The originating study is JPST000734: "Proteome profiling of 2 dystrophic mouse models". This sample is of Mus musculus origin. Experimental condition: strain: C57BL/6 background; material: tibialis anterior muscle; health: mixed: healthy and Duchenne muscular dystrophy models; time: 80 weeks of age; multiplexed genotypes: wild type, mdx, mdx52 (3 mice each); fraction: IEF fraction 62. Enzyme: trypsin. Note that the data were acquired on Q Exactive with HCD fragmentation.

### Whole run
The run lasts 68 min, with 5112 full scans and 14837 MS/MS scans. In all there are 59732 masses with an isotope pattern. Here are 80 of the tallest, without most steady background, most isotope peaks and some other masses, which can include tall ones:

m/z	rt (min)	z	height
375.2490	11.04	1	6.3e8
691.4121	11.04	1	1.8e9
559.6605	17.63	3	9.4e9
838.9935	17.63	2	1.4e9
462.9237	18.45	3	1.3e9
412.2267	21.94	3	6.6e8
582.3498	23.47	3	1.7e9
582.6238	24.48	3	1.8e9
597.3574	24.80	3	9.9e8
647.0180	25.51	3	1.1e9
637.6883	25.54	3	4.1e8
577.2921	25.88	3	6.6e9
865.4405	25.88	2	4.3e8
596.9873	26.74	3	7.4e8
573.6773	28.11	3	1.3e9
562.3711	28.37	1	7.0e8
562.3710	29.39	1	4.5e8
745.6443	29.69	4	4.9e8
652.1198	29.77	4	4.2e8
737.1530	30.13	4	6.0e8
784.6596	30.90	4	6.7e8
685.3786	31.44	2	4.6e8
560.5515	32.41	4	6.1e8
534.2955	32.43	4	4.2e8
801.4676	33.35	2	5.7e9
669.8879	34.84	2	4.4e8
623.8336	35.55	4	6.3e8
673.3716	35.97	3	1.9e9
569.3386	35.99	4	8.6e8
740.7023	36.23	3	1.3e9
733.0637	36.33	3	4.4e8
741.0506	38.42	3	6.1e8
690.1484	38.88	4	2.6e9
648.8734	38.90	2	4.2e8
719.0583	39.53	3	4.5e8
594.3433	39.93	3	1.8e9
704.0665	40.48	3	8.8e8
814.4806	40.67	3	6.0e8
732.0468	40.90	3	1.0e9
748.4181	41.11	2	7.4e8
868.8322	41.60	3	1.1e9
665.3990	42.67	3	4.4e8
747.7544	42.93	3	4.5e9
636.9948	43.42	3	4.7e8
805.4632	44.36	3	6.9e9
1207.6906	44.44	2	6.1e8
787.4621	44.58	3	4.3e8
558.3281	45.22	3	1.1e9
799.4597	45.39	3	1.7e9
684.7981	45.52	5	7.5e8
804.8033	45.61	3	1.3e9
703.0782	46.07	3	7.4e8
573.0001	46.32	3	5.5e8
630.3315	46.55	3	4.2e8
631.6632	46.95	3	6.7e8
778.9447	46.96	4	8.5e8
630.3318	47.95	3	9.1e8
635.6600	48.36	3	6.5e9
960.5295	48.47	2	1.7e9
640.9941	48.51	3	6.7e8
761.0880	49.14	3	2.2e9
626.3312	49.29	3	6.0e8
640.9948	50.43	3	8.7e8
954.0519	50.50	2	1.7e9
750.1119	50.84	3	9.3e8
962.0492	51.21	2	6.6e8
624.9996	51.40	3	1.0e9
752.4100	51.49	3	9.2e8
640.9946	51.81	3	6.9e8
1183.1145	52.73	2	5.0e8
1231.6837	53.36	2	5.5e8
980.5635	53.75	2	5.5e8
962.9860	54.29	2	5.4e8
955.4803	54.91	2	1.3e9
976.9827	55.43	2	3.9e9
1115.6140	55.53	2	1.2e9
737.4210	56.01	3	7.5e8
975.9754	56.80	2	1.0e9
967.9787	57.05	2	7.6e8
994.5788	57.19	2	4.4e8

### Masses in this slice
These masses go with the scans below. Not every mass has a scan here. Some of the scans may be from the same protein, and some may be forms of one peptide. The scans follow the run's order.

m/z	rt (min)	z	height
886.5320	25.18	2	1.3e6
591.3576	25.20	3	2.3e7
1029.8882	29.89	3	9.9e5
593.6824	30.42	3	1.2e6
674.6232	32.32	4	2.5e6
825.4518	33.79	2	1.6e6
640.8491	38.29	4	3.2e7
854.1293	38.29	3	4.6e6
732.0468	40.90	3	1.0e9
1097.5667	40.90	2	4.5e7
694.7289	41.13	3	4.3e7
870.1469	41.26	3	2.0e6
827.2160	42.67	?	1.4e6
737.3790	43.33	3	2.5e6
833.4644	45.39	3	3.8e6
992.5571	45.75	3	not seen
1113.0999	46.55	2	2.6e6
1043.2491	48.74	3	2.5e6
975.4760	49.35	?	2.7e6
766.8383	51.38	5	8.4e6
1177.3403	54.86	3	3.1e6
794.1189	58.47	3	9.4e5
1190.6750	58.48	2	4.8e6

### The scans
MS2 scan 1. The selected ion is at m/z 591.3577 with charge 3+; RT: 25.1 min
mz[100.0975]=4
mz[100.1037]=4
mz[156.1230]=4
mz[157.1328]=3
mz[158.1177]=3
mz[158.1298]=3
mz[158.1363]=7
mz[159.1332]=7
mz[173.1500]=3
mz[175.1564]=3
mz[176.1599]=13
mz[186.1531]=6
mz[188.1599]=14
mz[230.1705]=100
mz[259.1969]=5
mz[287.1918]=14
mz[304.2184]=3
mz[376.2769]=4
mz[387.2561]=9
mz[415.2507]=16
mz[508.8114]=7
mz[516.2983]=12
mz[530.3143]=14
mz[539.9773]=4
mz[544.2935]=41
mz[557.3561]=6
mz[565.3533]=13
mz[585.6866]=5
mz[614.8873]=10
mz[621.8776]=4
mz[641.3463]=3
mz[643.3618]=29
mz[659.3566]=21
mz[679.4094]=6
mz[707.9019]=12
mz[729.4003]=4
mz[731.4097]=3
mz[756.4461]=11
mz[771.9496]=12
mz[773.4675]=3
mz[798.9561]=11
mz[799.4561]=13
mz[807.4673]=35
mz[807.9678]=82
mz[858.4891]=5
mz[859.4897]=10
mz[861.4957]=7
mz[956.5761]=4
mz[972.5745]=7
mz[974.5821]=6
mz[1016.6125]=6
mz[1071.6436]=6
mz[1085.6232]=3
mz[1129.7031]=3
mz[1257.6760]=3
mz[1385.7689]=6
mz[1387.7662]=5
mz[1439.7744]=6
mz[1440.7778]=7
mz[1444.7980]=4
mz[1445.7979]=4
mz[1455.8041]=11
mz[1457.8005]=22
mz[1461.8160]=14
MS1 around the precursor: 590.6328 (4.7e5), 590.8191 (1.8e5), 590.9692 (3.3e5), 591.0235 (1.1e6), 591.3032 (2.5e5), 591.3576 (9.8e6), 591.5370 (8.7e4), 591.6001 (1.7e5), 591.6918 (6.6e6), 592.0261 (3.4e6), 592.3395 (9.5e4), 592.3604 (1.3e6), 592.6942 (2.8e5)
Peak identities: 376.2769 (y1+ +K[+229.1629]) | 530.3143 (y3+ +D[-18.0106]G) | 659.3566 (y4+ +E) | 1016.6125 (y5+ +K[+229.1629]) | 508.8114 (y5++) | 1129.7031 (y6+ +I) | 565.3533 (y6++) | 614.8873 (y7++ +V) | 679.4094 (y8++ +E) | 287.1918 (b1+ +[+229.1629]-G) | 415.2507 (b2+ +Q) | 544.2935 (b3+ +E) | 643.3618 (b4+ +V) | 756.4461 (b5+ +I) | 557.3561 (b6++ +K[+229.1629]) | 621.8776 (b7++ +E) | 641.3463 (y4-H2O+) | 259.1969 (a1+) | 387.2561 (a2+) | 516.2983 (a3+) | 585.6866 (prec-NH3+++) | 230.1705 (whole tag)
Top candidate: [+229.1629]-GQEVIK[+229.1629]ED[-18.0106]GK[+229.1629]
Chance of being right: 90%
Alternatives: none

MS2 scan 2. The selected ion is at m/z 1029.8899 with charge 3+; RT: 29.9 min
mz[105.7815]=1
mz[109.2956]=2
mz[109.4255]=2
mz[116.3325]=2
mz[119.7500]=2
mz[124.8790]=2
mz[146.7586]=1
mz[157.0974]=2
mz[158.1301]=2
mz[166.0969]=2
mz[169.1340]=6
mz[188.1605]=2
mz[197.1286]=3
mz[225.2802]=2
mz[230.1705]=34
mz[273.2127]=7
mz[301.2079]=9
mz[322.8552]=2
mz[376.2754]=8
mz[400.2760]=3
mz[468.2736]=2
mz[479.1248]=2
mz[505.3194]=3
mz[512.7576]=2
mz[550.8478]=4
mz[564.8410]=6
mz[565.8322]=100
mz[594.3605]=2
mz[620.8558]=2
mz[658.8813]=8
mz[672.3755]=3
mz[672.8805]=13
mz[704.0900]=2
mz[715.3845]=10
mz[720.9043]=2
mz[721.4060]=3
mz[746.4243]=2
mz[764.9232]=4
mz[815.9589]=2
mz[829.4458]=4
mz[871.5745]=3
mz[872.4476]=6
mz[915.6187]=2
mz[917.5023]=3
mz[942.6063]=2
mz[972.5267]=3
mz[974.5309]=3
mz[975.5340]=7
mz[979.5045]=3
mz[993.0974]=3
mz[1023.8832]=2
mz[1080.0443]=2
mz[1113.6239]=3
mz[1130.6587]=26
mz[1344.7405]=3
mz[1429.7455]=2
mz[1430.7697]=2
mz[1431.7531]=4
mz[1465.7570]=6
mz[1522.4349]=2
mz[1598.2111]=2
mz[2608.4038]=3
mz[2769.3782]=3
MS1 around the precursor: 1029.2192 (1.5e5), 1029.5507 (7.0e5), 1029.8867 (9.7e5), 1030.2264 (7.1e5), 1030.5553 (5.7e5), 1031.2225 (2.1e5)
Peak identities: 376.2754 (y1+ +K[+229.1629]) | 505.3194 (y2+ +E) | 1130.6587 (y7+) | 565.8322 (y7++) | 715.3845 (y10++ +PSD) | 301.2079 (b1+ +[+229.1629]-A) | 400.2760 (b2+ +V) | 871.5745 (b4+ +NK[+229.1629]) | 942.6063 (b5+ +A) | 564.8410 (b7++ +GE) | 1344.7405 (b9+ +SE) | 672.8805 (b9++) | 721.4060 (b10++ +P) | 764.9232 (b11++ +S) | 829.4458 (b12++ +E) | 917.5023 (y5-NH3+) | 1113.6239 (y7-NH3+) | 2769.3782 (y21-NH3+) | 273.2127 (a1+) | 1023.8832 (prec-NH3+++) | 169.1340 (internal PV-CO) | 197.1286 (internal PV) | 230.1705 (whole tag)
Top candidate: [+229.1629]-AVNK[+229.1629]AGESEPSEPSDPVLC[+57.0215]REK[+229.1629] with an M+1 precursor
Chance of being right: 99%
Alternatives: none

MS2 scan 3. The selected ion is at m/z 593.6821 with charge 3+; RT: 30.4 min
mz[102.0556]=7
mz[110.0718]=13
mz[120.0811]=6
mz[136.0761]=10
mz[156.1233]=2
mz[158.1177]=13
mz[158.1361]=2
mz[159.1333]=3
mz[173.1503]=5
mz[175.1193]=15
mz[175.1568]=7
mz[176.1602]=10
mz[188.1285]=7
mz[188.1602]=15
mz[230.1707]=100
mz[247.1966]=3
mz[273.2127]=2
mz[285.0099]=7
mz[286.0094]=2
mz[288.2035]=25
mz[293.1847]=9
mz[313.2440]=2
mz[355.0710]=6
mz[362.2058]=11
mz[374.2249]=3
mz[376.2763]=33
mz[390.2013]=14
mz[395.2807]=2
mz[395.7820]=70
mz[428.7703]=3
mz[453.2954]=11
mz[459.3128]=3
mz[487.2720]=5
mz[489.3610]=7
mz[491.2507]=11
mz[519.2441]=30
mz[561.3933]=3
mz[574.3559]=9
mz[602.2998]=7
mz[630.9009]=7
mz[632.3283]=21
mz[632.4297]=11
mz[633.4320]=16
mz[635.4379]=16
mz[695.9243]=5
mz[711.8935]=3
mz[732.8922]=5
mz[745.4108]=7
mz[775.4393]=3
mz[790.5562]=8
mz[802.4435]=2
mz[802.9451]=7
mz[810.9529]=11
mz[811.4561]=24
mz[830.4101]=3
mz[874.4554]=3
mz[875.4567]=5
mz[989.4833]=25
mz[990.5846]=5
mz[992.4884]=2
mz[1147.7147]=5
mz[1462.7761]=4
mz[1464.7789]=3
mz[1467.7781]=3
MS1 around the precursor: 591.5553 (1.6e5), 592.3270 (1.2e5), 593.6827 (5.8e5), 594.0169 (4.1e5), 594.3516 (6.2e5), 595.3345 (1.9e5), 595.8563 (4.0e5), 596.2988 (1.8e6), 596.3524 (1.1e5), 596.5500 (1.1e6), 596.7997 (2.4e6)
Peak identities: 376.2763 (y1+ +K[+229.1629]) | 790.5562 (y3+ +GK[+229.1629]) | 395.7820 (y3++) | 453.2954 (y4++ +D) | 1147.7147 (y6+ +IE) | 574.3559 (y6++) | 630.9009 (y7++ +I) | 390.2013 (b1+ +[+229.1629]-C[+57.0215]) | 519.2441 (b2+ +E) | 632.3283 (b3+ +I) | 745.4108 (b4+ +I) | 874.4554 (b5+ +E) | 989.4833 (b6+ +D) | 362.2058 (a1+) | 491.2507 (a2+) | 102.0556 (Imm-E) | 230.1707 (whole tag)
Top candidate: [+229.1629]-C[+57.0215]EIIEDGK[+229.1629]K[+229.1629]
Chance of being right: 99%
Alternatives: none

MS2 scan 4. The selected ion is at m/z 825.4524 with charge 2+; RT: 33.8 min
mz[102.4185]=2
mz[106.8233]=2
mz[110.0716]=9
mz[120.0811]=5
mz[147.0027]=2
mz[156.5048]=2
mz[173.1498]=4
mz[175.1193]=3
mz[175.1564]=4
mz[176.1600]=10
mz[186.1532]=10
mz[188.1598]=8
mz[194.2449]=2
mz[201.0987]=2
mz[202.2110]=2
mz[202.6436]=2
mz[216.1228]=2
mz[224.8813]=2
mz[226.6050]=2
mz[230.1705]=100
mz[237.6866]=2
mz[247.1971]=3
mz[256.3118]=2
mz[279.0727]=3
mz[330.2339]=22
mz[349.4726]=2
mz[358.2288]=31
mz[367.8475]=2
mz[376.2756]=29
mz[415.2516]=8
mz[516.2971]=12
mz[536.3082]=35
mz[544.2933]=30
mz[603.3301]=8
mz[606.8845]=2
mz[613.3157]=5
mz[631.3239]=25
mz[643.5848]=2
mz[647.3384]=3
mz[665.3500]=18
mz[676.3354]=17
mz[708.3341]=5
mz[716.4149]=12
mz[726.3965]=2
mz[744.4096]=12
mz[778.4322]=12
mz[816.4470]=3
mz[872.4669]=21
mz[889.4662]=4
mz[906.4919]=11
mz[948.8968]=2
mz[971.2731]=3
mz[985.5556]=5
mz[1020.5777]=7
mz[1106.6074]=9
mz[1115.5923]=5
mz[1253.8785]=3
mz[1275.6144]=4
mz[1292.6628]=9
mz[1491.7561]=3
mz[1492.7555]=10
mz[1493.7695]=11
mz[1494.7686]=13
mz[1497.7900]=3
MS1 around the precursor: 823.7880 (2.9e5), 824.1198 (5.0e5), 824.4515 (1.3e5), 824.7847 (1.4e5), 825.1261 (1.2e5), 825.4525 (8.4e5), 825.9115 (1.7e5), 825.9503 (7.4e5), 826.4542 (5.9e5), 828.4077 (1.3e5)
Peak identities: 376.2756 (y1+ +K[+229.1629]) | 536.3082 (y2+ +C[+57.0215]) | 665.3500 (y3+ +E) | 778.4322 (y4+ +L) | 906.4919 (y5+ +Q) | 1106.6074 (y7+ +SI) | 1292.6628 (y9+ +GE) | 358.2288 (b1+ +[+229.1629]-Q) | 415.2516 (b2+ +G) | 544.2933 (b3+ +E) | 631.3239 (b4+ +S) | 744.4096 (b5+ +I) | 872.4669 (b6+ +Q) | 985.5556 (b7+ +L) | 647.3384 (y3-H2O+) | 889.4662 (y5-NH3+) | 613.3157 (b4-H2O+) | 726.3965 (b5-H2O+) | 330.2339 (a1+) | 516.2971 (a3+) | 603.3301 (a4+) | 716.4149 (a5+) | 816.4470 (prec-H2O++) | 230.1705 (whole tag)
Top candidate: [+229.1629]-QGESIQLEC[+57.0215]K[+229.1629]
Chance of being right: 99%
Alternatives: none

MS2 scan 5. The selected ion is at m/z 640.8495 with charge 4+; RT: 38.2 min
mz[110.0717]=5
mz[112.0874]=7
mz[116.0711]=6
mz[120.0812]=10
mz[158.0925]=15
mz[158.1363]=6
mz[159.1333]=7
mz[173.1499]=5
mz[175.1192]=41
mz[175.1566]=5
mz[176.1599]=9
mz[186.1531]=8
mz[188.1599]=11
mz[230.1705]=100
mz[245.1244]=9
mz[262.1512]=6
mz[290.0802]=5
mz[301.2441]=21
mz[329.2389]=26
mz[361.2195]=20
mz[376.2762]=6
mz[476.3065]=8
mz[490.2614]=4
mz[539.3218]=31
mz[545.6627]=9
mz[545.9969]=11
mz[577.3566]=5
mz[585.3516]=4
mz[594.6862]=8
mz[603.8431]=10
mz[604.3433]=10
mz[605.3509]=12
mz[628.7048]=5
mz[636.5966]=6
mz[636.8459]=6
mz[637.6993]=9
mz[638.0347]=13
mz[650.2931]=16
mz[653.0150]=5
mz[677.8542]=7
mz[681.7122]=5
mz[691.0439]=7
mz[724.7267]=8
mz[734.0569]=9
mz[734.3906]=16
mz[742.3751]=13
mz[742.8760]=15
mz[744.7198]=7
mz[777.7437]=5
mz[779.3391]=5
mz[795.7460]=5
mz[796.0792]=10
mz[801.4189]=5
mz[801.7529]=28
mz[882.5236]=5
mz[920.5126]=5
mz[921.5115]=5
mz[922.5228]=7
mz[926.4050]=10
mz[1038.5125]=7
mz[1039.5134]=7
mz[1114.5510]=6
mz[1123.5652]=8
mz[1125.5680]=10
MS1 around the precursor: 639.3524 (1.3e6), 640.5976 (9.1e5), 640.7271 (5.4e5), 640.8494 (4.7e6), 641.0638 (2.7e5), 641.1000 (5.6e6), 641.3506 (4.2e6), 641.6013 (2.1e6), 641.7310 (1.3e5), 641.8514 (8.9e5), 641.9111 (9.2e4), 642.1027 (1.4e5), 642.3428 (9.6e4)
Peak identities: 175.1192 (y1+ +R) | 262.1512 (y2+ +S) | 361.2195 (y3+ +V) | 490.2614 (y4+ +E) | 650.2931 (y5+ +C[+57.0215]) | 779.3391 (y6+ +E) | 926.4050 (y7+ +F) | 677.8542 (y9++ +AK[+229.1629]) | 742.3751 (y10++ +E) | 744.7198 (y14+++) | 329.2389 (b1+ +[+229.1629]-V) | 476.3065 (b2+ +F) | 605.3509 (b3+ +E) | 539.3218 (b5++ +K[+229.1629]D) | 603.8431 (b6++ +E) | 545.6627 (b8+++ +AK[+229.1629]) | 594.6862 (b9+++ +F) | 637.6993 (b10+++ +E) | 691.0439 (b11+++ +C[+57.0215]) | 734.0569 (b12+++ +E) | 158.0925 (y1-NH3+) | 245.1244 (y2-NH3+) | 882.5236 (b9-H2O++) | 301.2441 (a1+) | 577.3566 (a3+) | 636.5966 (prec-NH3++++) | 290.0802 (internal EC[+57.0215]) | 112.0874 (Imm-R-NH3) | 120.0812 (Imm-F) | 230.1705 (whole tag) | 545.9969 (b8+++ isotope) | 604.3433 (b6++ isotope) | 636.8459 (prec-NH3++++ isotope) | 638.0347 (b10+++ isotope) | 734.3906 (b12+++ isotope) | 742.8760 (y10++ isotope)
Top candidate: [+229.1629]-VFEK[+229.1629]DEAK[+229.1629]FEC[+57.0215]EVSR
Chance of being right: 99%
Alternatives: none

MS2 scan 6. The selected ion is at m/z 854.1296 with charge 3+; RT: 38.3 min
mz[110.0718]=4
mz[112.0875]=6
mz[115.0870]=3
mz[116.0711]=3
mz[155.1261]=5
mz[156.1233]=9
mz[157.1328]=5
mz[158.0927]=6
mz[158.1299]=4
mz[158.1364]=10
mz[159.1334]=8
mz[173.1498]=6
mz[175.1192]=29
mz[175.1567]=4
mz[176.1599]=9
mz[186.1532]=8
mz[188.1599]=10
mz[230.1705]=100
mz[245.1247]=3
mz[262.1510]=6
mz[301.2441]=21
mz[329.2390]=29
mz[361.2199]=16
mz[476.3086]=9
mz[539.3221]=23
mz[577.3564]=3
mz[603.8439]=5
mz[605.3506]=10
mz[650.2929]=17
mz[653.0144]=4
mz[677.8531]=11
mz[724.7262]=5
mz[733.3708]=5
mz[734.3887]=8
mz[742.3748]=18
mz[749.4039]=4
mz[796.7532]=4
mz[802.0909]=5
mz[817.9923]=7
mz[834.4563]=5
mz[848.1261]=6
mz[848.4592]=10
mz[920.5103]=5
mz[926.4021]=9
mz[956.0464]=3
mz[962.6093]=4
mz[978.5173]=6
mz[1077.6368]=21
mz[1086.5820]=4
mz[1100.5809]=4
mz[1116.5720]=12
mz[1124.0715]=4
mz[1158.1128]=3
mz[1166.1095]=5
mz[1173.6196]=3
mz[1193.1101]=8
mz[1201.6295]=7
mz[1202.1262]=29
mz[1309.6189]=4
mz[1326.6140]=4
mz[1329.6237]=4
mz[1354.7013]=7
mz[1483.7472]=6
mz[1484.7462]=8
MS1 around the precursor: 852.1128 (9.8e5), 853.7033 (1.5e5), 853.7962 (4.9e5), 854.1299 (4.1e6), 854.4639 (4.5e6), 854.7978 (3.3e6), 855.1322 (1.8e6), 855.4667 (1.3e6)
The same neutral mass as scan 5, in a different charge state and at about the same time. Shared peaks include that scan's b6++, y1+, y2+, y3+, y5+, y7+, y9++ and y10++.
Peak identities: 175.1192 (y1+ +R) | 262.1510 (y2+ +S) | 361.2199 (y3+ +V) | 650.2929 (y5+ +C[+57.0215]E) | 926.4021 (y7+ +FE) | 1354.7013 (y9+ +AK[+229.1629]) | 677.8531 (y9++) | 1483.7472 (y10+ +E) | 742.3748 (y10++) | 978.5173 (y12++ +K[+229.1629]D) | 1116.5720 (y14++ +FE) | 329.2390 (b1+ +[+229.1629]-V) | 476.3086 (b2+ +F) | 605.3506 (b3+ +E) | 962.6093 (b4+ +K[+229.1629]) | 1077.6368 (b5+ +D) | 539.3221 (b5++) | 603.8439 (b6++ +E) | 817.9923 (b8++ +AK[+229.1629]) | 956.0464 (b10++ +FE) | 1100.5809 (b12++ +C[+57.0215]E) | 158.0927 (y1-NH3+) | 245.1247 (y2-NH3+) | 733.3708 (y10-H2O++) | 301.2441 (a1+) | 577.3564 (a3+) | 848.1261 (prec-H2O+++) | 848.4592 (prec-NH3+++) | 749.4039 (internal FEK[+229.1629]D) | 112.0875 (Imm-R-NH3) | 230.1705 (whole tag) | 1484.7462 (y10+ isotope)
Top candidate: [+229.1629]-VFEK[+229.1629]DEAK[+229.1629]FEC[+57.0215]EVSR
Chance of being right: 99%
Alternatives: none

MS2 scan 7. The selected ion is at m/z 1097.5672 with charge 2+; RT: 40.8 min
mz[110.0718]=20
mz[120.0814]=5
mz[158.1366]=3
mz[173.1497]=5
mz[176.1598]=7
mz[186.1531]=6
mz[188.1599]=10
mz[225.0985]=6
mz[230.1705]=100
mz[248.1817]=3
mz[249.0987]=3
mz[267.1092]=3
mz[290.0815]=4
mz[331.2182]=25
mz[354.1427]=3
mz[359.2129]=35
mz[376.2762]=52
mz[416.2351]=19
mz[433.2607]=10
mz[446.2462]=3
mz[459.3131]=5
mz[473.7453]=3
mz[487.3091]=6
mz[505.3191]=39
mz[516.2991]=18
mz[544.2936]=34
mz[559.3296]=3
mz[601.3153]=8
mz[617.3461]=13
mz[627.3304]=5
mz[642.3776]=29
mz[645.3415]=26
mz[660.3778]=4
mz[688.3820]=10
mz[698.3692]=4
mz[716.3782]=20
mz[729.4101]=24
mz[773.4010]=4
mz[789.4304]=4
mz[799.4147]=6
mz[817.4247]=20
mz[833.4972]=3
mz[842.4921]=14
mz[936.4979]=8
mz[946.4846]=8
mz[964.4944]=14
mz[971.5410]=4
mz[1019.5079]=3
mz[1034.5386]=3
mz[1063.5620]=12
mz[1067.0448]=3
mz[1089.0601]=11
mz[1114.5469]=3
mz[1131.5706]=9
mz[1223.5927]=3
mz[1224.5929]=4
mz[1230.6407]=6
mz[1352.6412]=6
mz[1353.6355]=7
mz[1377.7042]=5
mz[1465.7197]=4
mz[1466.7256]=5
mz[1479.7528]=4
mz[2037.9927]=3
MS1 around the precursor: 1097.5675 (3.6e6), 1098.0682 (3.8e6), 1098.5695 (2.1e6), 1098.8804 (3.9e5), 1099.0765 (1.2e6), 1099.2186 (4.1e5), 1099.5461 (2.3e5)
Peak identities: 376.2762 (y1+ +K[+229.1629]) | 505.3191 (y2+ +E) | 642.3776 (y3+ +H) | 729.4101 (y4+ +S) | 842.4921 (y5+ +L) | 971.5410 (y6+ +E) | 1131.5706 (y7+ +C[+57.0215]) | 1230.6407 (y8+ +V) | 1377.7042 (y9+ +F) | 359.2129 (b1+ +[+229.1629]-E) | 416.2351 (b2+ +G) | 544.2936 (b3+ +Q) | 645.3415 (b4+ +T) | 716.3782 (b5+ +A) | 817.4247 (b6+ +T) | 964.4944 (b7+ +F) | 1063.5620 (b8+ +V) | 1223.5927 (b9+ +C[+57.0215]) | 1352.6412 (b10+ +E) | 1465.7197 (b11+ +L) | 487.3091 (y2-H2O+) | 1114.5469 (y7-NH3+) | 627.3304 (b4-H2O+) | 698.3692 (b5-H2O+) | 799.4147 (b6-H2O+) | 946.4846 (b7-H2O+) | 331.2182 (a1+) | 516.2991 (a3+) | 617.3461 (a4+) | 688.3820 (a5+) | 789.4304 (a6+) | 936.4979 (a7+) | 1089.0601 (prec-NH3++) | 225.0985 (internal SH) | 249.0987 (internal HE-H2O) | 267.1092 (internal HE) | 290.0815 (internal C[+57.0215]E) | 354.1427 (internal SHE) | 110.0718 (Imm-H) | 120.0814 (Imm-F) | 230.1705 (whole tag) | 1224.5929 (b9+ isotope) | 1353.6355 (b10+ isotope) | 1466.7256 (b11+ isotope)
Top candidate: [+229.1629]-EGQTATFVC[+57.0215]ELSHEK[+229.1629]
Chance of being right: 99%
Alternatives: none

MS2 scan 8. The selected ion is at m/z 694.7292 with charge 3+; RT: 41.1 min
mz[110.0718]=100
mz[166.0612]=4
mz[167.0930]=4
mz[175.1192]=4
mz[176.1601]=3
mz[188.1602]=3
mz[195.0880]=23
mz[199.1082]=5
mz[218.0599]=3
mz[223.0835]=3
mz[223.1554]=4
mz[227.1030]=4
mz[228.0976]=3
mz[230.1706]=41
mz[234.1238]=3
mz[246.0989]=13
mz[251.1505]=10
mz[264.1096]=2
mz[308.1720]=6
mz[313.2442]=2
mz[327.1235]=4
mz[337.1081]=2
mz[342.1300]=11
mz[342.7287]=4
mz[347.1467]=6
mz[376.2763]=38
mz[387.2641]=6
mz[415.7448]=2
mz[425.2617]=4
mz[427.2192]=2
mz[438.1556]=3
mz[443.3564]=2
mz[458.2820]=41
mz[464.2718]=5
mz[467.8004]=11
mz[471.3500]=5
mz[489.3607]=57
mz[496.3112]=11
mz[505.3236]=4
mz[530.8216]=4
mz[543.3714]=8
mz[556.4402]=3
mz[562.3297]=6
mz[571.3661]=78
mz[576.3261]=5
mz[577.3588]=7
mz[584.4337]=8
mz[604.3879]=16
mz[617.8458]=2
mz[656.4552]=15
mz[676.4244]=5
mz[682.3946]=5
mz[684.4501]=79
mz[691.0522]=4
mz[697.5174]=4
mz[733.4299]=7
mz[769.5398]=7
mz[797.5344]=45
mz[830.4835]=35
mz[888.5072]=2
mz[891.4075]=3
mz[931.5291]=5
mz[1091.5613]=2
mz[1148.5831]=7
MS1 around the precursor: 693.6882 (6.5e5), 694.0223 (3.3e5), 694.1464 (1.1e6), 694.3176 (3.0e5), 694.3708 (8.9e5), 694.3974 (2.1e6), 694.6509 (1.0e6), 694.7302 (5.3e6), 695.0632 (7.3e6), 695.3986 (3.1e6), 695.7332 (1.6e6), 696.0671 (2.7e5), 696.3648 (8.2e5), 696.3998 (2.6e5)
Peak identities: 376.2763 (y1+ +K[+229.1629]) | 489.3607 (y2+ +I) | 604.3879 (y3+ +D) | 733.4299 (y4+ +E) | 830.4835 (y5+ +P) | 415.7448 (y5++) | 931.5291 (y6+ +T) | 1091.5613 (y7+ +C[+57.0215]) | 1148.5831 (y8+ +G) | 458.2820 (b1+ +[+229.1629]-K[+100.0160]) | 571.3661 (b2+ +L) | 684.4501 (b3+ +I) | 342.7287 (b3++) | 797.5344 (b4+ +I) | 467.8004 (b5++ +H) | 496.3112 (b6++ +G) | 576.3261 (b7++ +C[+57.0215]) | 471.3500 (y2-H2O+) | 617.8458 (b8-H2O++) | 543.3714 (a2+) | 656.4552 (a3+) | 769.5398 (a4+) | 167.0930 (internal HG-CO) | 195.0880 (internal HG) | 199.1082 (internal TP) | 218.0599 (internal GC[+57.0215]) | 223.1554 (internal IH-CO) | 227.1030 (internal PE) | 251.1505 (internal IH) | 308.1720 (internal IHG) | 342.1300 (internal PED) | 110.0718 (Imm-H) | 230.1706 (whole tag)
Top candidate: [+229.1629]-K[+100.0160]LIIHGC[+57.0215]TPEDIK[+229.1629]
Chance of being right: 90%
Alternatives: none

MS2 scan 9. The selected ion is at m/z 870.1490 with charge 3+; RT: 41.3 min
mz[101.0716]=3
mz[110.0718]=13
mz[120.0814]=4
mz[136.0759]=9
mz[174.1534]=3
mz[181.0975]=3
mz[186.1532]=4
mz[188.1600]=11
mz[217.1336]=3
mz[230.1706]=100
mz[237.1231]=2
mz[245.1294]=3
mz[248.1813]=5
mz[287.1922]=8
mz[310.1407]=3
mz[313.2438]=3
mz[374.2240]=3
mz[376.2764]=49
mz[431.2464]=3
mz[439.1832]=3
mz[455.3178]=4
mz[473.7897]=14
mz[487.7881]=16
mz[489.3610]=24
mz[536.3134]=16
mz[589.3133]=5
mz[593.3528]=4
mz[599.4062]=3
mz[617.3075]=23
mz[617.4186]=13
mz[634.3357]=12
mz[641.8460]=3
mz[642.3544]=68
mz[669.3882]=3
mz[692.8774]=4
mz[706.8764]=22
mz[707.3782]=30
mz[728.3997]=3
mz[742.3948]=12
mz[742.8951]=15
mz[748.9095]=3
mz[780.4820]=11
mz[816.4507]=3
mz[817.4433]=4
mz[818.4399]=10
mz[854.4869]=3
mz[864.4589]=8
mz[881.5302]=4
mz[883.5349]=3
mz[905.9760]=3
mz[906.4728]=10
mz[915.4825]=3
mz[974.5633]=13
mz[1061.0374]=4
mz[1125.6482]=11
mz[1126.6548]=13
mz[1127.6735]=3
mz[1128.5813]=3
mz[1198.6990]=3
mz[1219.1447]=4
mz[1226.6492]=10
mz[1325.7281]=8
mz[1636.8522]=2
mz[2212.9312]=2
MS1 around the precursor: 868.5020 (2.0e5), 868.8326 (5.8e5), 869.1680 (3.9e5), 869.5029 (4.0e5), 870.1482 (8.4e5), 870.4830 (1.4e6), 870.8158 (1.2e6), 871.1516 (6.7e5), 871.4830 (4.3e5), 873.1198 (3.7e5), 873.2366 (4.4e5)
Peak identities: 376.2764 (y1+ +K[+229.1629]) | 489.3610 (y2+ +L) | 617.4186 (y3+ +Q) | 780.4820 (y4+ +Y) | 881.5302 (y5+ +T) | 1125.6482 (y7+ +PF) | 1325.7281 (y9+ +EA) | 287.1922 (b1+ +[+229.1629]-G) | 374.2240 (b2+ +S) | 431.2464 (b3+ +G) | 617.3075 (b5+ +GE) | 974.5633 (b6+ +K[+229.1629]) | 487.7881 (b6++) | 536.3134 (b7++ +P) | 642.3544 (b9++ +PD) | 706.8764 (b10++ +E) | 742.3948 (b11++ +A) | 864.4589 (b13++ +PF) | 599.4062 (y3-H2O+) | 905.9760 (b14-H2O++) | 906.4728 (b14-NH3++) | 589.3133 (a5+) | 217.1336 (internal PF-CO) | 245.1294 (internal PF) | 310.1407 (internal PPD) | 439.1832 (internal PPDE) | 455.3178 (internal K[+229.1629]P) | 101.0716 (Imm-Q) | 120.0814 (Imm-F) | 136.0759 (Imm-Y) | 230.1706 (whole tag) | 707.3782 (b10++ isotope) | 742.8951 (b11++ isotope) | 1126.6548 (y7+ isotope)
Top candidate: [+229.1629]-GSGGEK[+229.1629]PPDEAPFTYQLK[+229.1629]
Chance of being right: 99%
Alternatives: none

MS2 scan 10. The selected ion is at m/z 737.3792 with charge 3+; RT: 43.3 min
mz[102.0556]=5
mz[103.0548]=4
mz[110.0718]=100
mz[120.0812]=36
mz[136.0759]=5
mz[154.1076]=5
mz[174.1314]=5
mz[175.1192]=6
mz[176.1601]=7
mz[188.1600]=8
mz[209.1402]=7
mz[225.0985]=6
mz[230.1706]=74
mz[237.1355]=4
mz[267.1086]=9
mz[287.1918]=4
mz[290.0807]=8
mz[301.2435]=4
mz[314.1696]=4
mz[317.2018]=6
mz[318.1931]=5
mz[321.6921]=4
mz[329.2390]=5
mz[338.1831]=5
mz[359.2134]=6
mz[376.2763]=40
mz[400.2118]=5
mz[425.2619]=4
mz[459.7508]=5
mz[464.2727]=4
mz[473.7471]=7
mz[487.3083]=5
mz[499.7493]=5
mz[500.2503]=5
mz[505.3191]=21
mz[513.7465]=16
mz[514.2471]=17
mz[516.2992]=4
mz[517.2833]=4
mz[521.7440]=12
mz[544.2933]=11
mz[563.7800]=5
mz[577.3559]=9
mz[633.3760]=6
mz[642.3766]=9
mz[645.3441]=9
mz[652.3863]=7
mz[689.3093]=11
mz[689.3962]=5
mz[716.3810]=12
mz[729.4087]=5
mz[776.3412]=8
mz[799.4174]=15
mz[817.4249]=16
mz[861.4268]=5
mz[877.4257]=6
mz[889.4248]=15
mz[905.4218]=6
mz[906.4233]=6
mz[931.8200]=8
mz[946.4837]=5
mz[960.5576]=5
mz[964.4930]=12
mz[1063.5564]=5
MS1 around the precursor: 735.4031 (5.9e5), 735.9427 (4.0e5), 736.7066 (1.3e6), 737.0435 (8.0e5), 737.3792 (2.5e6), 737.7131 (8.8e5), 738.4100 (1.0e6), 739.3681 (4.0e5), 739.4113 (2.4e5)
Peak identities: none
Top candidate: not identified

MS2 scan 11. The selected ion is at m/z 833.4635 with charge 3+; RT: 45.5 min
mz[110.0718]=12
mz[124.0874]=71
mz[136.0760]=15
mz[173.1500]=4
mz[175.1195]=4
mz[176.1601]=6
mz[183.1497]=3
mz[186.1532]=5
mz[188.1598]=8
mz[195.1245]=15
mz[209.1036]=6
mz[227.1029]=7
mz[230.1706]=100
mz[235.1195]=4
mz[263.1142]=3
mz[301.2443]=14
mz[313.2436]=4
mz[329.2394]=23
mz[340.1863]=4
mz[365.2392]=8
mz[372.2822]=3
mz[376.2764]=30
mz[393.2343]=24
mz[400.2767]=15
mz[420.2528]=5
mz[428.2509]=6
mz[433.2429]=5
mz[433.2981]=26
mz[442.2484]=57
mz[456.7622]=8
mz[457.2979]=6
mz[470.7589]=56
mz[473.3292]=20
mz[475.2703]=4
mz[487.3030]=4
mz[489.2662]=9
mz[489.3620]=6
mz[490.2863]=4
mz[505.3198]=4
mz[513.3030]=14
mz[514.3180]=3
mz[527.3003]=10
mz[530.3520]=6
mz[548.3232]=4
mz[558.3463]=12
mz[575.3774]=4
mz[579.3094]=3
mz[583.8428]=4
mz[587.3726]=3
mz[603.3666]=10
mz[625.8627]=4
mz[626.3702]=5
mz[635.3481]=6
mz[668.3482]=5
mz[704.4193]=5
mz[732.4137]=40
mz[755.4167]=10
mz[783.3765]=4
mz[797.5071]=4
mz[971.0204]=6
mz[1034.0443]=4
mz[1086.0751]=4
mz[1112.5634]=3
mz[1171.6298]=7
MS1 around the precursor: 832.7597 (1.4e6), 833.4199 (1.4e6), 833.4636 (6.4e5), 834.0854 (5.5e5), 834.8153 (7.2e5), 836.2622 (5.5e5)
Peak identities: 376.2764 (y1+ +K[+229.1629]) | 433.2981 (y2+ +G) | 548.3232 (y3+ +D) | 971.0204 (y12++) | 329.2394 (b1+ +[+229.1629]-V) | 400.2767 (b2+ +A) | 457.2979 (b3+ +G) | 558.3463 (b4+ +T) | 635.3481 (y6-NH3++) | 301.2443 (a1+) | 372.2822 (a2+) | 530.3520 (a4+) | 340.1863 (internal PEL) | 136.0760 (Imm-Y) | 230.1706 (whole tag)
Top candidate: [+229.1629]-VAGTPELSVEW[+31.9898]YK[+229.1629]DGK[+229.1629]
Chance of being right: 35%
Alternatives: none

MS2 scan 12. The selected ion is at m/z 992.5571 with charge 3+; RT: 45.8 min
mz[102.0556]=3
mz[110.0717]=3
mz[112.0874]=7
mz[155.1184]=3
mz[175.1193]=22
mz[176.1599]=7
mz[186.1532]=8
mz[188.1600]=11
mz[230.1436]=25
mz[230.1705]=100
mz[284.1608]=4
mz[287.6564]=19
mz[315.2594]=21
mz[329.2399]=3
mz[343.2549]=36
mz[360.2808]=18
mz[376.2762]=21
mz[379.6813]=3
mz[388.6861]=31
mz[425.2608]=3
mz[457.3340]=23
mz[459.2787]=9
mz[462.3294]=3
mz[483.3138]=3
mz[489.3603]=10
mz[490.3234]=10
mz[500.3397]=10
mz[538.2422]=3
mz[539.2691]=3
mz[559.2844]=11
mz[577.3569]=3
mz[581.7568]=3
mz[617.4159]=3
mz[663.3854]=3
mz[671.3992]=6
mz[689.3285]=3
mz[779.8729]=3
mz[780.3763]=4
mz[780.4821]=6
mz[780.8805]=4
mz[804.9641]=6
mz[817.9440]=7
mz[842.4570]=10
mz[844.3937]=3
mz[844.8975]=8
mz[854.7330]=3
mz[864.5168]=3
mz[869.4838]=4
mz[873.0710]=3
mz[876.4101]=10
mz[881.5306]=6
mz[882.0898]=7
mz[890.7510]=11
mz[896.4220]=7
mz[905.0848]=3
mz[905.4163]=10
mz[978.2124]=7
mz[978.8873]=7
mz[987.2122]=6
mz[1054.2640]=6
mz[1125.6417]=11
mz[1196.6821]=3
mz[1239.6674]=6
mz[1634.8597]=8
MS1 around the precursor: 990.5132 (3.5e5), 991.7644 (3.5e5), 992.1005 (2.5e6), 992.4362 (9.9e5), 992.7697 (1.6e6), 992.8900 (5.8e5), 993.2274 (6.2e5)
Relative to scan 9, this peptide measures about 367.22 Da heavier. Recurring here: scan 9's y1+, y2+, y3+, y4+, y5+ and y7+. Shifted by that mass, divided by the ion's charge: that scan's b6++ to 671.3992 (b9++ here).
Peak identities: 376.2762 (y1+ +K[+229.1629]) | 489.3603 (y2+ +L) | 617.4159 (y3+ +Q) | 780.4821 (y4+ +Y) | 881.5306 (y5+ +T) | 1125.6417 (y7+ +PF) | 1196.6821 (y8+ +A) | 1634.8597 (y12+) | 343.2549 (b1+ +[+229.1629]-L) | 500.3397 (b2+ +R[+0.9840]) | 671.3992 (b9++) | 483.3138 (b2-NH3+) | 315.2594 (a1+) | 102.0556 (Imm-E) | 230.1705 (whole tag)
Top candidate: [+229.1629]-LR[+0.9840]PGSGGEK[+229.1629]PPDEAPFTYQLK[+229.1629]
Chance of being right: 90%
Alternatives: none

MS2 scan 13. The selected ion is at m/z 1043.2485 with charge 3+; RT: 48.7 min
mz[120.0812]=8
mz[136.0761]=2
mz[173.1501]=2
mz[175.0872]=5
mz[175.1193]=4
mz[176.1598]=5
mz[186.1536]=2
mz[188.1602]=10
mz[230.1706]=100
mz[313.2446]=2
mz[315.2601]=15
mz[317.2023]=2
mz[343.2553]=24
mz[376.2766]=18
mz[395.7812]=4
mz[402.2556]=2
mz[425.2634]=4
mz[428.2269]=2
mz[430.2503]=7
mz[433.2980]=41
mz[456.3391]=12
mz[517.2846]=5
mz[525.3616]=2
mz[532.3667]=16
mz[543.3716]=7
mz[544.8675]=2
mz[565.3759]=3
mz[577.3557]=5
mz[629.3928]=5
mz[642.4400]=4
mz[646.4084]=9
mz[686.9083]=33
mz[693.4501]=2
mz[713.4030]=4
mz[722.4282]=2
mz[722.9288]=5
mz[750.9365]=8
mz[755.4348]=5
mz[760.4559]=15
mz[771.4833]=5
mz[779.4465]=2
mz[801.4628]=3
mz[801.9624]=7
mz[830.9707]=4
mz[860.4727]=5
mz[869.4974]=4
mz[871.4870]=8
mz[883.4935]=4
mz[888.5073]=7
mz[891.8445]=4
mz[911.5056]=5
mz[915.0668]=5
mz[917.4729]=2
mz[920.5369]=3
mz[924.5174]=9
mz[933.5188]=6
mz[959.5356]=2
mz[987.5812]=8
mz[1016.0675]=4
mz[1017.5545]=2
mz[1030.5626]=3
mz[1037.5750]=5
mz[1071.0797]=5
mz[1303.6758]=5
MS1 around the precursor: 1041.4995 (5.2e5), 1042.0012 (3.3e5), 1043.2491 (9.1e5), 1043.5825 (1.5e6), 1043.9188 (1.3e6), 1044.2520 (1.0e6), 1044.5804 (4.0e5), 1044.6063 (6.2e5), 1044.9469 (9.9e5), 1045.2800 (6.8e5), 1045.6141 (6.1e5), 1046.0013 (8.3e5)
Peak identities: 376.2766 (y1+ +K[+229.1629]) | 433.2980 (y2+ +G) | 532.3667 (y3+ +V) | 646.4084 (y4+ +N) | 760.4559 (y5+ +N) | 888.5073 (y6+ +Q) | 987.5812 (y7+ +V) | 343.2553 (b1+ +[+229.1629]-I) | 456.3391 (b2+ +L) | 543.3716 (b3+ +S) | 642.4400 (b4+ +V) | 771.4833 (b5+ +E) | 629.3928 (b7++ +K[+229.1629]E) | 686.9083 (b8++ +D) | 722.4282 (b9++ +A) | 750.9365 (b10++ +G) | 801.4628 (b11++ +T) | 933.5188 (b13++ +YT) | 1071.0797 (b15++ +FQ) | 871.4870 (y6-NH3+) | 525.3616 (b3-H2O+) | 924.5174 (b13-H2O++) | 315.2601 (a1+) | 1037.5750 (prec-NH3+++) | 120.0812 (Imm-F) | 136.0761 (Imm-Y) | 230.1706 (whole tag)
Top candidate: [+229.1629]-ILSVEK[+229.1629]EDAGTYTFQVQNNVGK[+229.1629]
Chance of being right: 99%
Alternatives: none

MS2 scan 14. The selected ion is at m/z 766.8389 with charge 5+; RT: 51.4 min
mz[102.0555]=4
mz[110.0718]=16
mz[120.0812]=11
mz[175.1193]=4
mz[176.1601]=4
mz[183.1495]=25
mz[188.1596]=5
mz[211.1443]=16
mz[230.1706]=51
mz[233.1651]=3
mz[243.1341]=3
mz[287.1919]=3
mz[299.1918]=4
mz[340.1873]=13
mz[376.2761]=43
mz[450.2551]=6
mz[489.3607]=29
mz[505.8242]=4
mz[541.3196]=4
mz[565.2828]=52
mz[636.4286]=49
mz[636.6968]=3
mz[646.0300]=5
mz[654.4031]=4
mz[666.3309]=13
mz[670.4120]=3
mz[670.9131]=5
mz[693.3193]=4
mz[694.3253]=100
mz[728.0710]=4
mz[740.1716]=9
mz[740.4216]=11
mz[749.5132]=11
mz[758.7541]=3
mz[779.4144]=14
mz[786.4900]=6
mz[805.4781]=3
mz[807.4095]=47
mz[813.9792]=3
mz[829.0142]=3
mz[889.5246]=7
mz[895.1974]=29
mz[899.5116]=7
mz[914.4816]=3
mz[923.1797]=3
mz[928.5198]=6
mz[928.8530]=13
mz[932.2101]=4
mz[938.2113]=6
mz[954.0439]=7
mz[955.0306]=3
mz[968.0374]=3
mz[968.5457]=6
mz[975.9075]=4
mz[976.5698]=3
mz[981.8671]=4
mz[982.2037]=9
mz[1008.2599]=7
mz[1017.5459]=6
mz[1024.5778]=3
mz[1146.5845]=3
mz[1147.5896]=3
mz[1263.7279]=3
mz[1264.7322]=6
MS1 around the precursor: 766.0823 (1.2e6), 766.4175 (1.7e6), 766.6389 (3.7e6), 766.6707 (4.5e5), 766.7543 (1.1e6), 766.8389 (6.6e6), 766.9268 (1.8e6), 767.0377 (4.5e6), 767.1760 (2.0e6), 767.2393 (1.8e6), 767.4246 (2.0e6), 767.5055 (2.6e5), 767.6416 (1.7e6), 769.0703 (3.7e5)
Peak identities: 376.2761 (y1+ +K[+229.1629]) | 489.3607 (y2+ +L) | 636.4286 (y3+ +F) | 749.5132 (y4+ +L) | 829.0142 (y10++) | 786.4900 (y14+++) | 895.1974 (y17+++ +PND) | 938.2113 (y18+++ +E) | 975.9075 (y19+++ +L) | 1008.2599 (y20+++ +P) | 287.1919 (b1+ +[+229.1629]-G) | 450.2551 (b2+ +Y) | 565.2828 (b3+ +D) | 694.3253 (b4+ +E) | 807.4095 (b5+ +I) | 1017.5459 (b7+ +PL) | 1146.5845 (b8+ +E) | 981.8671 (b20+++) | 666.3309 (a4+) | 779.4144 (a5+) | 183.1495 (internal IP-CO) | 211.1443 (internal IP) | 243.1341 (internal EI) | 340.1873 (internal EIP) | 914.4816 (internal PNDK[+229.1629]TE) | 102.0555 (Imm-E) | 110.0718 (Imm-H) | 120.0812 (Imm-F) | 230.1706 (whole tag) | 982.2037 (b20+++ isotope) | 1147.5896 (b8+ isotope)
Top candidate: [+229.1629]-GYDEIPLEPNDK[+229.1629]TEILK[+229.1629]EGNHLFLK[+229.1629] with an M+1 precursor
Chance of being right: 95%
Alternatives: none

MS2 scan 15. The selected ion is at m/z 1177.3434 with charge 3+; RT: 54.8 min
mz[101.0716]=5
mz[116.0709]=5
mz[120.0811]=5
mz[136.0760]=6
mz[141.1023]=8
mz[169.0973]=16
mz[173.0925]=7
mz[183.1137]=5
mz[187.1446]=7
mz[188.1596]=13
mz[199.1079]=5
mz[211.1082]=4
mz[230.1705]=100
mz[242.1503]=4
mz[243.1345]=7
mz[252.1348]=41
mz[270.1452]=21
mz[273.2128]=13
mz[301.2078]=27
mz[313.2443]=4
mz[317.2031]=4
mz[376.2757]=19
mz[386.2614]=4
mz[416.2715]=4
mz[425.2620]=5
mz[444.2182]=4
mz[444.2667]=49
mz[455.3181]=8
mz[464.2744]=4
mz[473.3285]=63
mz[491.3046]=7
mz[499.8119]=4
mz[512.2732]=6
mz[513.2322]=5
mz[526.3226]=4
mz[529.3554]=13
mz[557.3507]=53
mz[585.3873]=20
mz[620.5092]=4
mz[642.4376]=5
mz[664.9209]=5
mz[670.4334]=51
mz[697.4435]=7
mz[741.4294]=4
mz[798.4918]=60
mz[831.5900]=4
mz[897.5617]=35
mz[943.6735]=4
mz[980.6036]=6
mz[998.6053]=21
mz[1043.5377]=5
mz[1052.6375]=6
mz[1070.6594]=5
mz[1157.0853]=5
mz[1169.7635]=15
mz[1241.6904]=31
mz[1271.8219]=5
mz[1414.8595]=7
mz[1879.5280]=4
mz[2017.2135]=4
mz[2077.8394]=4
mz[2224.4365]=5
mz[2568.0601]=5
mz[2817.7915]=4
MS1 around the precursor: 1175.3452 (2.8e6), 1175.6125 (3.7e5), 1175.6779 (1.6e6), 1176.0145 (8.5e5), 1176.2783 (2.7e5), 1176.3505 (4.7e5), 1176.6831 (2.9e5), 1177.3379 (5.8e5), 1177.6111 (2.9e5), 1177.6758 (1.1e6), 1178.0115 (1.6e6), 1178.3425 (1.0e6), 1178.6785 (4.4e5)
Peak identities: 376.2757 (y1+ +K[+229.1629]) | 473.3285 (y2+ +P) | 943.6735 (y4+ +LK[+229.1629]) | 1169.7635 (y6+ +PE) | 585.3873 (y6++) | 1414.8595 (y9+ +SGT) | 301.2078 (b1+ +[+229.1629]-A) | 444.2667 (b2+ +E[+14.0157]) | 557.3507 (b3+ +L) | 670.4334 (b4+ +I) | 798.4918 (b5+ +Q) | 897.5617 (b6+ +V) | 998.6053 (b7+ +T) | 1241.6904 (b10+ +AGD) | 455.3181 (y2-H2O+) | 980.6036 (b7-H2O+) | 273.2128 (a1+) | 416.2715 (a2+) | 529.3554 (a3+) | 642.4376 (a4+) | 141.1023 (internal PA-CO) | 169.0973 (internal PA) | 173.0925 (internal TA) | 199.1079 (internal TP) | 242.1503 (internal IQ) | 243.1345 (internal LE) | 252.1348 (internal PAT-H2O) | 270.1452 (internal PAT) | 512.2732 (internal PATLE) | 697.4435 (internal PELK[+229.1629]) | 101.0716 (Imm-Q) | 136.0760 (Imm-Y) | 230.1705 (whole tag)
Top candidate: [+229.1629]-AE[+14.0157]LIQVTAGDPATLEYTVSGTPELK[+229.1629]PK[+229.1629]
Chance of being right: 90%
Alternatives: none

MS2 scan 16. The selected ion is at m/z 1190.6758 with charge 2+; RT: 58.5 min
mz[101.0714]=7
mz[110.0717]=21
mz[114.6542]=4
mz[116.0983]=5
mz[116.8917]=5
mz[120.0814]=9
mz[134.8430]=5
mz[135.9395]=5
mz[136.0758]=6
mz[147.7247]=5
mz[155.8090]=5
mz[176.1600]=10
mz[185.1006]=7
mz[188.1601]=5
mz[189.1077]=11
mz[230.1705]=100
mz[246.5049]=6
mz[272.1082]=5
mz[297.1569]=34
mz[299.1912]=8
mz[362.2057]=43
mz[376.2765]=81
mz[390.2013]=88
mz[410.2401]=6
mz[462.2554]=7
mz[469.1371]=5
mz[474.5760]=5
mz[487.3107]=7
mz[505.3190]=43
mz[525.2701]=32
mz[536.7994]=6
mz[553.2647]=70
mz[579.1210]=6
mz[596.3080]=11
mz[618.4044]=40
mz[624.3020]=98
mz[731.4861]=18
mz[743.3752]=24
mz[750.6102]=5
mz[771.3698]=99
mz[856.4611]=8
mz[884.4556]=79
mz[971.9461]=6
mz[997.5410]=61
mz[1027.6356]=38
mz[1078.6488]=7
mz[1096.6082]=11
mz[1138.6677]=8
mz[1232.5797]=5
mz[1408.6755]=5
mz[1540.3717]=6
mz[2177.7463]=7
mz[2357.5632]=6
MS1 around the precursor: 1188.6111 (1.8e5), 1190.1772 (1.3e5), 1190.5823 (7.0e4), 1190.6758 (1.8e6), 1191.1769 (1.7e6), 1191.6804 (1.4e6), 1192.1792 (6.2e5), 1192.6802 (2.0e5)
Peak identities: 376.2765 (y1+ +K[+229.1629]) | 505.3190 (y2+ +E) | 618.4044 (y3+ +I) | 731.4861 (y4+ +I) | 1027.6356 (y7+ +PAQ) | 390.2013 (b1+ +[+229.1629]-C[+57.0215]) | 553.2647 (b2+ +Y) | 624.3020 (b3+ +A) | 771.3698 (b4+ +F) | 884.4556 (b5+ +L) | 997.5410 (b6+ +L) | 1096.6082 (b7+ +V) | 487.3107 (y2-H2O+) | 1138.6677 (y8-H2O+) | 362.2057 (a1+) | 525.2701 (a2+) | 596.3080 (a3+) | 743.3752 (a4+) | 856.4611 (a5+) | 297.1569 (internal PAQ) | 410.2401 (internal PAQI) | 101.0714 (Imm-Q) | 120.0814 (Imm-F) | 136.0758 (Imm-Y) | 230.1705 (whole tag)
Top candidate: [+229.1629]-C[+57.0215]YAFLLVQEPAQIIEK[+229.1629]
Chance of being right: 99%
Alternatives: none

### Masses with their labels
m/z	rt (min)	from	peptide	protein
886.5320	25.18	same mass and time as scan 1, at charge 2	[+229.1629]-GQEVIK[+229.1629]ED[-18.0106]GK[+229.1629]	Ttn
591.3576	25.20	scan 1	[+229.1629]-GQEVIK[+229.1629]ED[-18.0106]GK[+229.1629]	Ttn
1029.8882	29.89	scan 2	[+229.1629]-AVNK[+229.1629]AGESEPSEPSDPVLC[+57.0215]REK[+229.1629] with an M+1 precursor	Ttn
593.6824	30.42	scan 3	[+229.1629]-C[+57.0215]EIIEDGK[+229.1629]K[+229.1629]	Ttn
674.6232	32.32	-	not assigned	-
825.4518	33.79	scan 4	[+229.1629]-QGESIQLEC[+57.0215]K[+229.1629]	Ttn
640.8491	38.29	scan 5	[+229.1629]-VFEK[+229.1629]DEAK[+229.1629]FEC[+57.0215]EVSR	Ttn
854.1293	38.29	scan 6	[+229.1629]-VFEK[+229.1629]DEAK[+229.1629]FEC[+57.0215]EVSR	Ttn
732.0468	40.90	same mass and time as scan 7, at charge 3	[+229.1629]-EGQTATFVC[+57.0215]ELSHEK[+229.1629]	Ttn
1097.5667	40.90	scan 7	[+229.1629]-EGQTATFVC[+57.0215]ELSHEK[+229.1629]	Ttn
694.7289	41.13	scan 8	[+229.1629]-K[+100.0160]LIIHGC[+57.0215]TPEDIK[+229.1629]	Ttn
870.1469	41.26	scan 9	[+229.1629]-GSGGEK[+229.1629]PPDEAPFTYQLK[+229.1629]	Ttn
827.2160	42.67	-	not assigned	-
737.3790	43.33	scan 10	not assigned	-
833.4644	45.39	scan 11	[+229.1629]-VAGTPELSVEW[+31.9898]YK[+229.1629]DGK[+229.1629] (only a guess)	Ttn, if the peptide is right
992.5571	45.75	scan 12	[+229.1629]-LR[+0.9840]PGSGGEK[+229.1629]PPDEAPFTYQLK[+229.1629]	Ttn
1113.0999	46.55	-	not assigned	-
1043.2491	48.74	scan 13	[+229.1629]-ILSVEK[+229.1629]EDAGTYTFQVQNNVGK[+229.1629]	Ttn
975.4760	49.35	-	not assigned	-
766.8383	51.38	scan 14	[+229.1629]-GYDEIPLEPNDK[+229.1629]TEILK[+229.1629]EGNHLFLK[+229.1629] with an M+1 precursor	Ttn
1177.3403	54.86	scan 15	[+229.1629]-AE[+14.0157]LIQVTAGDPATLEYTVSGTPELK[+229.1629]PK[+229.1629]	Ttn
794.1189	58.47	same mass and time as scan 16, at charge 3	[+229.1629]-C[+57.0215]YAFLLVQEPAQIIEK[+229.1629]	Ttn
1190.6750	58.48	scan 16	[+229.1629]-C[+57.0215]YAFLLVQEPAQIIEK[+229.1629]	Ttn

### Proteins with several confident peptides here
- Scans 1, 2, 3, 4, 5, 6, 7, 8, 9, 12, 13, 14, 15 and 16: 13 peptides of Titin (Ttn, A2ASS6). These scans cover residues 4848-4857, 4911-4937, 6019-6034, 6651-6672, 7266-7275, 12880-12900, 13130-13154, 13376-13390, 13585-13593, 13640-13654, 14129-14141 and 15848-15869 of its 35213 residues. Scan 11 may belong here too.